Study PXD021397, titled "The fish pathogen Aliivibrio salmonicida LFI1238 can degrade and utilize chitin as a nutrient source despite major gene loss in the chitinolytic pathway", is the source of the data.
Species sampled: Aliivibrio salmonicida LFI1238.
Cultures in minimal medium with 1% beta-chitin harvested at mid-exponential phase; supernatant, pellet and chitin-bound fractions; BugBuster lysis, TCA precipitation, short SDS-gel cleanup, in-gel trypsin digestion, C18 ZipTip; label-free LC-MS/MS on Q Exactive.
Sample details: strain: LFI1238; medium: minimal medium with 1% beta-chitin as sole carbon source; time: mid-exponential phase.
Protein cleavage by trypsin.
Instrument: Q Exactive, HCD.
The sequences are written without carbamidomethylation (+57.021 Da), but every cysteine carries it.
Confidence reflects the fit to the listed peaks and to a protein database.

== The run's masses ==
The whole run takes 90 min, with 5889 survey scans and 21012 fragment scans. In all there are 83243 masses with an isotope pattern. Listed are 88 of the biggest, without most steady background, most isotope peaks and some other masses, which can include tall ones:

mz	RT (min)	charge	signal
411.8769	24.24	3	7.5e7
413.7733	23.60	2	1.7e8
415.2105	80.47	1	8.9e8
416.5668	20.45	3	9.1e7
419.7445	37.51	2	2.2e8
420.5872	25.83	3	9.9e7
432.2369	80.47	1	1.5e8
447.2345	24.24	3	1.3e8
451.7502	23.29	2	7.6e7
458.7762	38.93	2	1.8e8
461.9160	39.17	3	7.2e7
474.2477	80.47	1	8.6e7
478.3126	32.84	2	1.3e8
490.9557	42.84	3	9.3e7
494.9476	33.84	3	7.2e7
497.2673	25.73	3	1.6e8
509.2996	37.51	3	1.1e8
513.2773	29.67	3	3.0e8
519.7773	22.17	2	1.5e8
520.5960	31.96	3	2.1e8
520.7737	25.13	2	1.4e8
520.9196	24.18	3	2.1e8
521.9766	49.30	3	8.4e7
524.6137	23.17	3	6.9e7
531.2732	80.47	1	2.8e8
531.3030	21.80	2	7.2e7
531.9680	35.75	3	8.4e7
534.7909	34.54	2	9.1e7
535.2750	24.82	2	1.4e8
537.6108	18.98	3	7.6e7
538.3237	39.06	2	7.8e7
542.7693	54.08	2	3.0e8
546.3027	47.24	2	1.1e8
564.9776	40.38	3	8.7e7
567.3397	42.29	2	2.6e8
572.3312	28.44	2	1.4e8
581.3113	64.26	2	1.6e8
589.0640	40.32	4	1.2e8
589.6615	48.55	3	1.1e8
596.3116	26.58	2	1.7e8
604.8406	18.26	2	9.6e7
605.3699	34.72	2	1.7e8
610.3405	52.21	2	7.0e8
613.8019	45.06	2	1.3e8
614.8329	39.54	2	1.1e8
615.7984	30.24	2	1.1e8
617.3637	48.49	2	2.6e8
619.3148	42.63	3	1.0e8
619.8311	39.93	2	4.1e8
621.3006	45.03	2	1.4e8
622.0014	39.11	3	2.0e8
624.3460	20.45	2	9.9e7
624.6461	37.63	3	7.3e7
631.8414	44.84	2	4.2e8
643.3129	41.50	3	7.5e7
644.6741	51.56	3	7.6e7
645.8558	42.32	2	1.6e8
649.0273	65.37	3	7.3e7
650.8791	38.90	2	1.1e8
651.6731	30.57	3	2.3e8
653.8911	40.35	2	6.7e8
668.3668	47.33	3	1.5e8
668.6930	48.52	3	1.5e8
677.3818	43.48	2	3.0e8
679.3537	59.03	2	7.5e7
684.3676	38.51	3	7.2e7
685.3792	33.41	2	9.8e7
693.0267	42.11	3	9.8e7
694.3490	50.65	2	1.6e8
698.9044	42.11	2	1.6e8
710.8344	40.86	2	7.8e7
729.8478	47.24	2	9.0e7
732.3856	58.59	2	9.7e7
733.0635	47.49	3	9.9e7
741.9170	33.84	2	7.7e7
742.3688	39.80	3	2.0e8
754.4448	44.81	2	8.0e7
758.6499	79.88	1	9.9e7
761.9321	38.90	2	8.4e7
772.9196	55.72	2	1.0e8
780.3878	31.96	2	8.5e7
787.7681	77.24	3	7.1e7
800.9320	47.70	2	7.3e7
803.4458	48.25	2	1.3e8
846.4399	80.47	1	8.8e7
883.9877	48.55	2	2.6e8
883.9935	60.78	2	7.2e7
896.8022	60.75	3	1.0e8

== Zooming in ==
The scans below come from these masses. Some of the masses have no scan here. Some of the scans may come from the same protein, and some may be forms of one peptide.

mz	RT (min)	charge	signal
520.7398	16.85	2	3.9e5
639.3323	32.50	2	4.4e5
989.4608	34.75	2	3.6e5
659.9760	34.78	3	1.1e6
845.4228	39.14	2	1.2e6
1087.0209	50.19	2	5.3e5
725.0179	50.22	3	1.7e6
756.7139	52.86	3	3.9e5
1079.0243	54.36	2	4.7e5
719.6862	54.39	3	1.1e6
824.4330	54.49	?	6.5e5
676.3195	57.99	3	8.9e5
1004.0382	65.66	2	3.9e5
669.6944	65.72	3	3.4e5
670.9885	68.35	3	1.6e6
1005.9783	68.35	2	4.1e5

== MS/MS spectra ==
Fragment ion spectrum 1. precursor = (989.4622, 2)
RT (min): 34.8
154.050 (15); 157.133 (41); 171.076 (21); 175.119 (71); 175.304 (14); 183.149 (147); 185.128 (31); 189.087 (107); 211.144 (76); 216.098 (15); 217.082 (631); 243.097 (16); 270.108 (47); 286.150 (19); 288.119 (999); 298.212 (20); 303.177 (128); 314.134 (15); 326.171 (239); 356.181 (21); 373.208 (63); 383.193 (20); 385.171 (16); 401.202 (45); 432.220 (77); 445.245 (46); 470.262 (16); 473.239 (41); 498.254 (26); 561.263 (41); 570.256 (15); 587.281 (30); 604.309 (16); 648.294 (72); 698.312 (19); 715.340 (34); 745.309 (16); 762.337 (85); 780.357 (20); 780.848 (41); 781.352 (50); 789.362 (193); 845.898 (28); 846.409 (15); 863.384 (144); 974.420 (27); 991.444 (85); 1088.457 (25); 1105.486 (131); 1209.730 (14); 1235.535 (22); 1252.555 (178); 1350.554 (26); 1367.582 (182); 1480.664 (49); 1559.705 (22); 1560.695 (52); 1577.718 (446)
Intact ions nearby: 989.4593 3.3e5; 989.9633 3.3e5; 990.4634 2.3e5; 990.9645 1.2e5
Peak annotations: 175.119 [y1 +R], 303.177 [y2 +Q], 432.220 [y3 +E], 561.263 [y4 +E], 648.294 [y5 +S], 762.337 [y6 +N], 863.384 [y7 +T], 991.444 [y8 +Q], 1105.486 [y9 +N], 1252.555 [y10 +F], 1367.582 [y11 +D], 1480.664 [y12 +L], 1577.718 [y13 +P], 789.362 [y13 2+], 845.898 [y14 2+ +L], 217.082 [b2 +SE], 288.119 [b3 +A], 401.202 [b4 +L], 498.254 [b5 +P], 286.150 [y2-NH3], 745.309 [y6-NH3], 974.420 [y8-NH3], 1088.457 [y9-NH3], 1235.535 [y10-NH3], 1350.554 [y11-NH3], 1559.705 [y13-H2O], 1560.695 [y13-NH3], 780.357 [y13-H2O 2+], 780.848 [y13-NH3 2+], 270.108 [b3-H2O], 383.193 [b4-H2O], 189.087 [a2], 373.208 [a4], 470.262 [a5], 157.133 [AL-CO internal], 183.149 [LP-CO internal], 185.128 [AL internal], 211.144 [LP internal], 216.098 [TN internal], 326.171 [PLD internal], 473.239 [PLDF internal], 587.281 [PLDFN internal], 715.340 [PLDFNQ internal], 781.352 [y13-NH3 2+ isotope]
Best candidate: SEALPLDFNQTNSEEQR, confident, 99%

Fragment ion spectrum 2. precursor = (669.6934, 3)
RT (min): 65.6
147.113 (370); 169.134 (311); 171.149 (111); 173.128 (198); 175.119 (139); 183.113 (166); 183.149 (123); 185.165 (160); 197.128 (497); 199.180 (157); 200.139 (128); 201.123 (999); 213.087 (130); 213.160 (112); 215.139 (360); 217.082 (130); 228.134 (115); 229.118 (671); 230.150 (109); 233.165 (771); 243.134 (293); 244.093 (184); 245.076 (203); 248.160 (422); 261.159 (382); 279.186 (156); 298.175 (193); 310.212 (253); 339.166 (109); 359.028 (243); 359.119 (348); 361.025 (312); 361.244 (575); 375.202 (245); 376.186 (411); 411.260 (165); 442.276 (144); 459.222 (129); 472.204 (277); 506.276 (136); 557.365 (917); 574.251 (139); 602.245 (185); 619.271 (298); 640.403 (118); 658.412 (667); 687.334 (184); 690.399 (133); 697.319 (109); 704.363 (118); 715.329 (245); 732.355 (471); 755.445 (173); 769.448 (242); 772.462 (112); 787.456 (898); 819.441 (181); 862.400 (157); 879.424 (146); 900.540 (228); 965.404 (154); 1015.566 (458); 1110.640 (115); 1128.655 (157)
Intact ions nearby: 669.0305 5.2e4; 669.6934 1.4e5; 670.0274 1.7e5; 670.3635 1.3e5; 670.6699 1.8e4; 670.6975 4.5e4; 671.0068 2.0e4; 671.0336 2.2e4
Peak annotations: 147.113 [y1 +K], 248.160 [y2 +T], 361.244 [y3 +L], 557.365 [y5 +PV], 279.186 [y5 2+], 658.412 [y6 +T], 787.456 [y7 +E], 900.540 [y8 +I], 1015.566 [y9 +D], 1128.655 [y10 +L], 261.159 [b2 +FL], 376.186 [b3 +D], 619.271 [b5 +EN], 732.355 [b6 +L], 879.424 [b7 +F], 230.150 [y2-H2O], 640.403 [y6-H2O], 769.448 [y7-H2O], 1110.640 [y10-H2O], 602.245 [b5-NH3], 715.329 [b6-NH3], 862.400 [b7-NH3], 233.165 [a2], 704.363 [a6], 169.134 [PV-CO internal], 185.165 [VL-CO internal], 197.128 [PV internal], 200.139 [NL-CO internal], 201.123 [LD-CO internal], 213.160 [VL internal], 215.139 [LT internal], 217.082 [DE-CO internal], 228.134 [NL internal], 229.118 [LD internal], 243.134 [IE internal], 244.093 [EN internal], 245.076 [DE internal], 298.175 [TPV internal], 310.212 [PVL internal], 359.119 [DEN internal], 375.202 [NLF internal], 411.260 [TPVL internal], 472.204 [LDEN internal]
Best candidate: FLDENLFLDIETPVLTK, confident, 99%

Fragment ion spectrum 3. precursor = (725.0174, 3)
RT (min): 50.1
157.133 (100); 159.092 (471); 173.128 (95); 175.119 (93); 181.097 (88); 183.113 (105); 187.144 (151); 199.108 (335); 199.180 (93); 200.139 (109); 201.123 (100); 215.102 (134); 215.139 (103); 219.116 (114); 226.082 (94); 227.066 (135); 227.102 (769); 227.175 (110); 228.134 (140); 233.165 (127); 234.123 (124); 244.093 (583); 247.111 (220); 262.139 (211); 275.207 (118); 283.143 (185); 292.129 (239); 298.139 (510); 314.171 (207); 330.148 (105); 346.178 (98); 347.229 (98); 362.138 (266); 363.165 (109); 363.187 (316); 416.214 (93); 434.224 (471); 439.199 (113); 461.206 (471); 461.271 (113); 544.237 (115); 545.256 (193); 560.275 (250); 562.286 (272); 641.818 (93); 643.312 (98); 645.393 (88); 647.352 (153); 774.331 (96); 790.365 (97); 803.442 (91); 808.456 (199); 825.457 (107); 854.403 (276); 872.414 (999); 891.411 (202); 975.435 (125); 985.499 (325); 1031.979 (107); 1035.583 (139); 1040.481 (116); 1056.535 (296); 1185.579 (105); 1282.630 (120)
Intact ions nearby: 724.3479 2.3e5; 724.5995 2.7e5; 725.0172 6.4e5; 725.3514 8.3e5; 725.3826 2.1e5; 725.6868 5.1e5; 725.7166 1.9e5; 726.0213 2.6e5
Peak annotations: 262.139 [y2 +DK], 363.187 [y3 +T], 434.224 [y4 +A], 562.286 [y5 +Q], 872.414 [y7 +FY], 985.499 [y8 +L], 1056.535 [y9 +A], 1185.579 [y10 +E], 1282.630 [y11 +P], 641.818 [y11 2+], 215.102 [b2 +VD], 314.171 [b3 +V], 461.206 [b4 +M(ox)], 560.275 [b5 +V], 790.365 [b7 +TE], 891.411 [b8 +T], 416.214 [y4-H2O], 545.256 [y5-NH3], 854.403 [y7-H2O], 643.312 [b6-H2O], 173.128 [VT-CO internal], 181.097 [TP-H2O internal], 183.113 [VT-H2O internal], 199.108 [TP internal], 201.123 [VT internal], 219.116 [VM(ox)-CO internal], 227.102 [PE internal], 247.111 [VM(ox) internal], 292.129 [YQ internal], 298.139 [PEA internal], 346.178 [VM(ox)V internal], 362.138 [DVM(ox) internal], 363.165 [YQA internal], 439.199 [FYQ internal]
Best candidate: VDVM(ox)VTETPEALFYQATDK, confident, 99%
Apparently also in the isolation window: KAEQYAYWVNLYNAITVK (3+), giving 200.139 [b2], 347.229 [y3], 645.393 [y6], 808.456 [y7], 1035.583 [y9], 1040.481 [b8]

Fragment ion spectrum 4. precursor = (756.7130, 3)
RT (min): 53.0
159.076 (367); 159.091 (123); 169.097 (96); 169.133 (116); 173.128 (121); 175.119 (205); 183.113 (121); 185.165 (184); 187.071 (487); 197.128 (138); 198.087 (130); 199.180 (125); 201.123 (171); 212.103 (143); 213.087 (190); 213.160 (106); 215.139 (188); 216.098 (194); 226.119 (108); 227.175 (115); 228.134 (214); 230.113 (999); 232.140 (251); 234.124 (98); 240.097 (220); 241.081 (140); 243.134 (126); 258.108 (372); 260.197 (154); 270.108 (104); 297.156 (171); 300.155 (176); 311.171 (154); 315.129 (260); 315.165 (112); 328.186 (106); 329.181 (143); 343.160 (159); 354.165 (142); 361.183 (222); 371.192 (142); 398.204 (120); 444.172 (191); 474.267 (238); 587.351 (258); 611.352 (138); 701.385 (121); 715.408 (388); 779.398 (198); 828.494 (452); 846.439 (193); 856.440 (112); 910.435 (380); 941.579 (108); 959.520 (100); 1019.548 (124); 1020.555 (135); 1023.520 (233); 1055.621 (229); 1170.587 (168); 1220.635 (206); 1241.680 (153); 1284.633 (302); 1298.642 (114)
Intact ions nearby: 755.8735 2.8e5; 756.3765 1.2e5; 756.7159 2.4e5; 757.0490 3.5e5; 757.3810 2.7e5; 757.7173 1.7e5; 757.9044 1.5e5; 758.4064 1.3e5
Peak annotations: 260.197 [y2 +LK], 779.398 [y6], 910.435 [y7 +M], 1023.520 [y8 +I], 1170.587 [y9 +F], 1284.633 [y10 +N], 856.440 [y14 2+], 187.071 [b2 +GE], 315.129 [b3 +Q], 444.172 [b4 +E], 846.439 [y7-CH4SO], 959.520 [y8-CH4SO], 1220.635 [y10-CH4SO], 159.076 [a2], 297.156 [NTV-H2O internal], 311.171 [LNT-H2O internal], 315.165 [NTV internal], 329.181 [LNT internal], 371.192 [QEL internal]
Best candidate: GEQELLNTVNFIMDEM(ox)KLK, confident, 98%
Apparently also in the isolation window: GNTGENLLQLLEGR (2+), giving 175.119 [y1], 232.140 [y2], 361.183 [y3], 474.267 [y4], 587.351 [y5], 715.408 [y6], 828.494 [y7], 941.579 [y8], 1055.621 [y9], 1241.680 [y11]

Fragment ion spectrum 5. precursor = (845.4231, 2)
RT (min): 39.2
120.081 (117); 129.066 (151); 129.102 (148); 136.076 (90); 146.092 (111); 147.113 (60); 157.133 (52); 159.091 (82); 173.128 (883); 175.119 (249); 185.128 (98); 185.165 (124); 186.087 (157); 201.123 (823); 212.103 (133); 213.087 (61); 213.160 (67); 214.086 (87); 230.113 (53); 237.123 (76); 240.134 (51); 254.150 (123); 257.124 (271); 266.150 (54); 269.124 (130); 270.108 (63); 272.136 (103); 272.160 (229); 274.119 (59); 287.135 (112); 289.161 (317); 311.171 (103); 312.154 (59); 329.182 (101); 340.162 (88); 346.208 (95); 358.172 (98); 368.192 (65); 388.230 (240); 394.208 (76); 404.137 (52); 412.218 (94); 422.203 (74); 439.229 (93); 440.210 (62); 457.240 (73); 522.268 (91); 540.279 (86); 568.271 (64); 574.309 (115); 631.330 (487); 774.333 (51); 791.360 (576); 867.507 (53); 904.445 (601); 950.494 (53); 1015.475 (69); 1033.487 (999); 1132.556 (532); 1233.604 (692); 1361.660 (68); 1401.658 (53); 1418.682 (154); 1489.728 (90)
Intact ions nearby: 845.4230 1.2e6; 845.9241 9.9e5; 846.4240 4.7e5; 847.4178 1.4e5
Peak annotations: 175.119 [y1 +R], 289.161 [y2 +N], 388.230 [y3 +V], 574.309 [y4 +W], 631.330 [y5 +G], 791.360 [y6 +C], 904.445 [y7 +L], 1033.487 [y8 +E], 1132.556 [y9 +V], 1233.604 [y10 +T], 1361.660 [y11 +Q], 1418.682 [y12 +G], 1489.728 [y13 +A], 201.123 [b2 +SL], 272.160 [b3 +A], 329.182 [b4 +G], 457.240 [b5 +Q], 272.136 [y2-NH3], 774.333 [y6-NH3], 1015.475 [y8-H2O], 254.150 [b3-H2O], 311.171 [b4-H2O], 439.229 [b5-H2O], 440.210 [b5-NH3], 540.279 [b6-H2O], 173.128 [a2], 129.066 [AG internal], 157.133 [LA-CO internal], 185.128 [LA internal], 186.087 [GQ internal], 212.103 [QT-H2O internal], 230.113 [QT internal], 257.124 [AGQ internal], 269.124 [GQT-H2O internal], 274.119 [LC internal], 287.135 [GQT internal], 358.172 [AGQT internal], 404.137 [CGW internal], 159.091 [Imm-W]
Best candidate: SLAGQTVELCGWVNR, confident, 99%

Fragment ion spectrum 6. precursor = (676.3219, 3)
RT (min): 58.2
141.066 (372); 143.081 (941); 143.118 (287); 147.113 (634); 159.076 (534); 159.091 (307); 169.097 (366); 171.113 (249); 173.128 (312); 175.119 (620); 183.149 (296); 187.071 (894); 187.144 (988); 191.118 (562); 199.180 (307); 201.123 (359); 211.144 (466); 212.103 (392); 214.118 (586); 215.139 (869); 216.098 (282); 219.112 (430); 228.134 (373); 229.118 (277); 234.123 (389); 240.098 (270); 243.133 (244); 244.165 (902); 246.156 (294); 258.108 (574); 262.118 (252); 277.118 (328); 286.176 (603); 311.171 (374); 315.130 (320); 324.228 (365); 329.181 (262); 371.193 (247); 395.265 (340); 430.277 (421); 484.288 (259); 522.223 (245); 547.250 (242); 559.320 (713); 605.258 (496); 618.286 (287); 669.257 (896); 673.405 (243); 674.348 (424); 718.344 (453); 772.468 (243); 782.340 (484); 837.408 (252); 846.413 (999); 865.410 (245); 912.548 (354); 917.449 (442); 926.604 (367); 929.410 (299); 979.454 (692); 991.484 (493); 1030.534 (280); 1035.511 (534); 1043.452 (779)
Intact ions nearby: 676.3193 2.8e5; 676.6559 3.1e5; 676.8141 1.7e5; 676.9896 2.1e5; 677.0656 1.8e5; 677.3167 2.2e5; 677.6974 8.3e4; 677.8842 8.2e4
Against scan 4, this peptide measures about 241.17 Da lighter. Shared peaks include that scan's b2 and b3. Moved by the same mass: that scan's y7 to 669.257 (y5 here), y8 to 782.340 (y6 here), y9 to 929.410 (y7 here), y10 to 1043.452 (y8 here).
Peak annotations: 147.113 [y1 +K], 522.223 [y4 +DEM], 669.257 [y5 +M(ox)], 782.340 [y6 +I], 929.410 [y7 +F], 1043.452 [y8 +N], 187.071 [b2 +GE], 315.130 [b3 +Q], 605.258 [y5-CH4SO], 718.344 [y6-CH4SO], 865.410 [y7-CH4SO], 979.454 [y8-CH4SO], 159.076 [a2]
Best candidate: GEQELLNTVNFIM(ox)DEMK, probable, 95%; or GEQELLNTVNFIMDEM(ox)K, unlikely, 5%
These differ only in where the modification sits.

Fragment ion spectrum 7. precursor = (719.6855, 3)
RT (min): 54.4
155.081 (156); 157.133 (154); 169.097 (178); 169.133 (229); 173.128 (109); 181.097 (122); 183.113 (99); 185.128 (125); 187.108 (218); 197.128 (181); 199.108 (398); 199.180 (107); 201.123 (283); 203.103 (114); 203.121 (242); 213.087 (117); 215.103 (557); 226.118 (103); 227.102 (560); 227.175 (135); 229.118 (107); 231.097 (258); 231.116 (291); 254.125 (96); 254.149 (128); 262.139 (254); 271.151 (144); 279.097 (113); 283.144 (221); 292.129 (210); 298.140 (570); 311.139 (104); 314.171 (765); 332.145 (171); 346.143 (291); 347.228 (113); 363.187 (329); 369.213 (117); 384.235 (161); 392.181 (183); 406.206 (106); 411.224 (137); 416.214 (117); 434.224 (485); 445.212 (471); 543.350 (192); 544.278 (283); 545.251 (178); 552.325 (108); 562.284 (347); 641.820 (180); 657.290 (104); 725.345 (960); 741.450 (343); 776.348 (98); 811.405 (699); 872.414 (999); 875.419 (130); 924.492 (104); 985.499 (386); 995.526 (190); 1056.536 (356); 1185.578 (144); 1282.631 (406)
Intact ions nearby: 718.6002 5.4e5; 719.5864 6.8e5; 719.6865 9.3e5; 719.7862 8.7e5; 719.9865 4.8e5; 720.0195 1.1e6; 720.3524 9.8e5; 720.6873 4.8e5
Compared with scan 3, this peptide measures about 16.00 Da lighter. Recurring here: that scan's y4, y5, y7, y8, y9, y10, y11 and y11 2+. Moved by the same mass: scan 3's b4 to 445.212, b5 to 544.278, b8 to 875.419.
Peak annotations: 262.139 [y2 +DK], 363.187 [y3 +T], 434.224 [y4 +A], 562.284 [y5 +Q], 725.345 [y6 +Y], 872.414 [y7 +F], 985.499 [y8 +L], 1056.536 [y9 +A], 1185.578 [y10 +E], 1282.631 [y11 +P], 641.820 [y11 2+], 215.103 [b2 +VD], 314.171 [b3 +V], 445.212 [b4 +M], 544.278 [b5 +V], 875.419 [b8 +TET], 416.214 [y4-H2O], 545.251 [y5-NH3], 187.108 [a2], 157.133 [AL-CO internal], 173.128 [VT-CO internal], 181.097 [TP-H2O internal], 183.113 [VT-H2O internal], 185.128 [AL internal], 199.108 [TP internal], 201.123 [VT internal], 203.103 [TE-CO internal], 203.121 [VM-CO internal], 213.087 [TE-H2O internal], 227.102 [PE internal], 231.097 [TE internal], 231.116 [VM internal], 283.144 [FY-CO internal], 292.129 [YQ internal], 298.140 [PEA internal], 311.139 [FY internal], 332.145 [TET internal], 346.143 [DVM internal], 411.224 [PEAL internal]
Best candidate: VDVMVTETPEALFYQATDK, confident, 99%

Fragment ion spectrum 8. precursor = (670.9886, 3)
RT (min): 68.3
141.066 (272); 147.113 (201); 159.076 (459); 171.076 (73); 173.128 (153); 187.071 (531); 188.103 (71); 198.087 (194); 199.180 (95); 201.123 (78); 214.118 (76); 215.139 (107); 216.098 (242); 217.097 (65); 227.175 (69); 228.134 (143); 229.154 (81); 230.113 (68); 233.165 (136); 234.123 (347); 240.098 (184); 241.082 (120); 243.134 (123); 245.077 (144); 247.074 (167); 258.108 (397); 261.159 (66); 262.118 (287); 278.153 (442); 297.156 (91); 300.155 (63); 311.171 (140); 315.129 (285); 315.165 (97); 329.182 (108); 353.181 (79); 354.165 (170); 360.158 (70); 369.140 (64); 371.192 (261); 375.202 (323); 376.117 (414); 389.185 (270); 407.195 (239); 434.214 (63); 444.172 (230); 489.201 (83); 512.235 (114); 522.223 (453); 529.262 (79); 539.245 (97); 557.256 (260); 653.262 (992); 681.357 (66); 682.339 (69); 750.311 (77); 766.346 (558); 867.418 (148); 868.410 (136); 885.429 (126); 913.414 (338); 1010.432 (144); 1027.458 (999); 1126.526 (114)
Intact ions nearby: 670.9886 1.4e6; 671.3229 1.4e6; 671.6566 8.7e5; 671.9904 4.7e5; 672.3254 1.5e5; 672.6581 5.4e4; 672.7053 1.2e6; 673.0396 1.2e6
Against scan 6, the neutral mass is about 16.00 Da lighter. Shared peaks include scan 6's b2, b3, y1 and y4. Moved by the same mass: scan 6's y5 to 653.262, y6 to 766.346, y7 to 913.414, y8 to 1027.458.
Peak annotations: 147.113 [y1 +K], 278.153 [y2 +M], 407.195 [y3 +E], 522.223 [y4 +D], 653.262 [y5 +M], 766.346 [y6 +I], 913.414 [y7 +F], 1027.458 [y8 +N], 1126.526 [y9 +V], 187.071 [b2 +GE], 315.129 [b3 +Q], 444.172 [b4 +E], 557.256 [b5 +L], 885.429 [b8 +LNT], 389.185 [y3-H2O], 1010.432 [y8-NH3], 539.245 [b5-H2O], 867.418 [b8-H2O], 868.410 [b8-NH3], 159.076 [a2], 529.262 [a5], 173.128 [TV-CO internal], 188.103 [NT-CO internal], 198.087 [NT-H2O internal], 199.180 [LL-CO internal], 201.123 [TV internal], 214.118 [VN internal], 215.139 [EL-CO internal], 216.098 [NT internal], 227.175 [LL internal], 228.134 [LN internal], 230.113 [EQ-CO internal], 233.165 [FI-CO internal], 234.123 [NF-CO internal], 240.098 [EQ-H2O internal], 243.134 [EL internal], 245.077 [DE internal], 247.074 [MD internal], 258.108 [EQ internal], 261.159 [FI internal], 262.118 [NF internal], 297.156 [NTV-H2O internal], 311.171 [LNT-H2O internal], 315.165 [NTV internal], 329.182 [LNT internal], 353.181 [QEL-H2O internal], 360.158 [IMD internal], 371.192 [QEL internal], 375.202 [NFI internal], 376.117 [MDE internal], 489.201 [IMDE internal]
Best candidate: GEQELLNTVNFIMDEMK, confident, 99%

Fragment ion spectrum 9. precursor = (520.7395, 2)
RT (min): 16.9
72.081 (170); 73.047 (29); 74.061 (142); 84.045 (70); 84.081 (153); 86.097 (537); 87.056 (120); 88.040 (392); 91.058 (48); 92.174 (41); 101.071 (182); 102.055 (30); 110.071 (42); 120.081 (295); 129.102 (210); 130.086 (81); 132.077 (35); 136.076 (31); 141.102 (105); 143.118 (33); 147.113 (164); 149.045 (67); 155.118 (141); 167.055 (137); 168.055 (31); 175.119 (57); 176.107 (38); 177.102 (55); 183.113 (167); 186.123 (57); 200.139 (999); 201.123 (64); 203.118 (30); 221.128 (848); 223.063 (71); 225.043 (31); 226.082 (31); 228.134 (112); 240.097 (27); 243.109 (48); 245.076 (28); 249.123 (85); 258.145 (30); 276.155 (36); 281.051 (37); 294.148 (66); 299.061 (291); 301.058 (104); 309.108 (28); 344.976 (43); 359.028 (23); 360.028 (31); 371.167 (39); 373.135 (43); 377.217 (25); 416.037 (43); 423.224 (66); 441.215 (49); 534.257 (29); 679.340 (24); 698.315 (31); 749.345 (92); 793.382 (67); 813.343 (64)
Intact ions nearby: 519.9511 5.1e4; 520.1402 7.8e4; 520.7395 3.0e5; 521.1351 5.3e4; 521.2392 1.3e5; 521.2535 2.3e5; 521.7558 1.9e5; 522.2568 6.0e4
Peak annotations: 147.113 [y1 +K], 294.148 [y2 +M(ox)], 441.215 [y3 +F], 698.315 [y5 +EQ], 813.343 [y6 +D], 228.134 [b2 +NI], 129.102 [y1-H2O], 130.086 [y1-NH3], 377.217 [y3-CH4SO], 749.345 [y6-CH4SO], 87.056 [a1], 200.139 [a2], 373.135 [DEQ internal], 84.045 [Imm-E-H2O], 84.081 [Imm-K-NH3], 86.097 [Imm-L/I], 88.040 [Imm-D], 101.071 [Imm-Q], 102.055 [Imm-E], 120.081 [Imm-F]
Best candidate: NIDEQFM(ox)K, confident, 99%

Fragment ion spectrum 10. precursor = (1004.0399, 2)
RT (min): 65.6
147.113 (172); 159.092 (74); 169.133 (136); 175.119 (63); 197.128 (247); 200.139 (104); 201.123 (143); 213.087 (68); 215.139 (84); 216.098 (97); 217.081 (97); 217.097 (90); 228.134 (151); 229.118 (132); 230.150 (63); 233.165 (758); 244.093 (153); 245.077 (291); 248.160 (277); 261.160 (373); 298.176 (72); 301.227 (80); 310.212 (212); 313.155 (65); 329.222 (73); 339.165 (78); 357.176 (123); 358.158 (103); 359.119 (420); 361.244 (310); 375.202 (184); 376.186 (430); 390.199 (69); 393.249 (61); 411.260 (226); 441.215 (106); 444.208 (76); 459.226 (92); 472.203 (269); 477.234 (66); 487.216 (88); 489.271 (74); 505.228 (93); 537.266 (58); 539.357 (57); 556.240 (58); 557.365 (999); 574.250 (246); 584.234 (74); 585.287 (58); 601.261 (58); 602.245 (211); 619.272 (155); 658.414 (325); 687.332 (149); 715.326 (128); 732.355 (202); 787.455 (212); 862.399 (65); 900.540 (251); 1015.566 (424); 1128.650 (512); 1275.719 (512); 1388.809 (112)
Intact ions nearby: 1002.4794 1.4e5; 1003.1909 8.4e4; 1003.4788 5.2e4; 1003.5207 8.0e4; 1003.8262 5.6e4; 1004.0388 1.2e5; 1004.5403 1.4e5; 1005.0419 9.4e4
Same neutral mass as scan 2, at another charge and at about the same time. Shared peaks include that scan's y2, y3, y5, y6, y7, y8, y9 and y10.
Peak annotations: 147.113 [y1 +K], 248.160 [y2 +T], 361.244 [y3 +L], 557.365 [y5 +PV], 658.414 [y6 +T], 787.455 [y7 +E], 900.540 [y8 +I], 1015.566 [y9 +D], 1128.650 [y10 +L], 1275.719 [y11 +F], 1388.809 [y12 +L], 261.160 [b2 +FL], 376.186 [b3 +D], 505.228 [b4 +E], 619.272 [b5 +N], 732.355 [b6 +L], 230.150 [y2-H2O], 539.357 [y5-H2O], 487.216 [b4-H2O], 601.261 [b5-H2O], 602.245 [b5-NH3], 715.326 [b6-NH3], 862.399 [b7-NH3], 233.165 [a2], 477.234 [a4], 169.133 [PV-CO internal], 197.128 [PV internal], 200.139 [NL-CO internal], 201.123 [LD-CO internal], 215.139 [LT internal], 216.098 [EN-CO internal], 217.081 [DE-CO internal], 228.134 [NL internal], 229.118 [LD internal], 244.093 [EN internal], 245.077 [DE internal], 298.176 [TPV internal], 310.212 [PVL internal], 339.165 [ENL-H2O internal], 357.176 [ENL internal], 358.158 [LDE internal], 359.119 [DEN internal], 375.202 [NLF internal], 411.260 [TPVL internal], 472.203 [LDEN internal], 489.271 [LFLD internal]
Best candidate: FLDENLFLDIETPVLTK, confident, 99%

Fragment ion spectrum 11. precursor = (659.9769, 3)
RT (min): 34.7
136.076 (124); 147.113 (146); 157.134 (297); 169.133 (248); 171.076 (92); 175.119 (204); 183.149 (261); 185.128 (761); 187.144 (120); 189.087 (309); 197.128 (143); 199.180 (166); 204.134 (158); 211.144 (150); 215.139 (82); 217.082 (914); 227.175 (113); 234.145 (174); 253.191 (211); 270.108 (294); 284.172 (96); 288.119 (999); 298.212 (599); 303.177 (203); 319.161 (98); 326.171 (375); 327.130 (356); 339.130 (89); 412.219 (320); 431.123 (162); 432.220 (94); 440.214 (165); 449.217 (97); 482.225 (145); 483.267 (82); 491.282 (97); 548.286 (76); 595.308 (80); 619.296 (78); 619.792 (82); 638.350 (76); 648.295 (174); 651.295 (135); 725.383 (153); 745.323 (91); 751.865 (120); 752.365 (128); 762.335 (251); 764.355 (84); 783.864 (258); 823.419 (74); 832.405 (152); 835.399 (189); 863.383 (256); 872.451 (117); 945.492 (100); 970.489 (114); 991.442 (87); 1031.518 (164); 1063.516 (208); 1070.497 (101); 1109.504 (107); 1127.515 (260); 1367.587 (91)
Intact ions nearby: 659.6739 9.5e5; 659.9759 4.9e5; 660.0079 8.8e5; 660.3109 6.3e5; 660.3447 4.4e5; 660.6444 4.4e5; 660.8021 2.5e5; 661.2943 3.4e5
The same neutral mass as scan 1, in a different charge state and at about the same time. Shared peaks include scan 1's y1, y2, y3, y5, y6, y7, y8 and y11.
Peak annotations: 175.119 [y1 +R], 303.177 [y2 +Q], 432.220 [y3 +E], 648.295 [y5 +SE], 762.335 [y6 +N], 863.383 [y7 +T], 991.442 [y8 +Q], 1367.587 [y11 +DFN], 217.082 [b2 +SE], 288.119 [b3 +A], 270.108 [b3-H2O], 189.087 [a2], 326.171 [PLD internal]
Best candidate: SEALPLDFNQTNSEEQR, confident, 99%
Apparently also in the isolation window: KLMVECAIPVATDVACAK (3+), giving 147.113 [y1], 449.217 [y4], 548.286 [y5], 832.405 [b7], 835.399 [y8], 945.492 [b8], 1031.518 [y10]

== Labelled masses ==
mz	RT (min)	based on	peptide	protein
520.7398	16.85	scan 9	NIDEQFM(ox)K	Extracellular solute-binding protein (B6ELB6)
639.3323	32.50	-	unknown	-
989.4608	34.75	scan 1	SEALPLDFNQTNSEEQR	aspS
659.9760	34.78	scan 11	SEALPLDFNQTNSEEQR	aspS
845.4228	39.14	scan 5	SLAGQTVELCGWVNR	aspS
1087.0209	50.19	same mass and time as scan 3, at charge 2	VDVM(ox)VTETPEALFYQATDK	Extracellular solute-binding protein (B6ELB6)
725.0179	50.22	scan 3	VDVM(ox)VTETPEALFYQATDK	Extracellular solute-binding protein (B6ELB6)
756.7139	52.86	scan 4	GEQELLNTVNFIMDEM(ox)KLK	Extracellular solute-binding protein (B6ELB6)
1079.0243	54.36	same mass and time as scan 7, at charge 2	VDVMVTETPEALFYQATDK	Extracellular solute-binding protein (B6ELB6)
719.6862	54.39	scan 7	VDVMVTETPEALFYQATDK	Extracellular solute-binding protein (B6ELB6)
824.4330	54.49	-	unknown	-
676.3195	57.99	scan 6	GEQELLNTVNFIM(ox)DEMK (site uncertain)	Extracellular solute-binding protein (B6ELB6)
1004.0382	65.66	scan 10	FLDENLFLDIETPVLTK	aspS
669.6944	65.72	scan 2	FLDENLFLDIETPVLTK	aspS
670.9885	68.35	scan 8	GEQELLNTVNFIMDEMK	Extracellular solute-binding protein (B6ELB6)
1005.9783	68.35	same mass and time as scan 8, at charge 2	GEQELLNTVNFIMDEMK	Extracellular solute-binding protein (B6ELB6)

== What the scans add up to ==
- Scans 1, 2, 5, 10 and 11: 3 peptides of Aspartate--tRNA ligase (aspS, B6EGJ1). These scans cover residues 12-26, 105-121 and 151-167 of its 591 residues.
- Scans 3, 4, 6, 7, 8 and 9: 4 peptides of Extracellular solute-binding protein (VSAL_I1534, B6ELB6). These scans cover residues 181-199 and 222-248 of its 253 residues.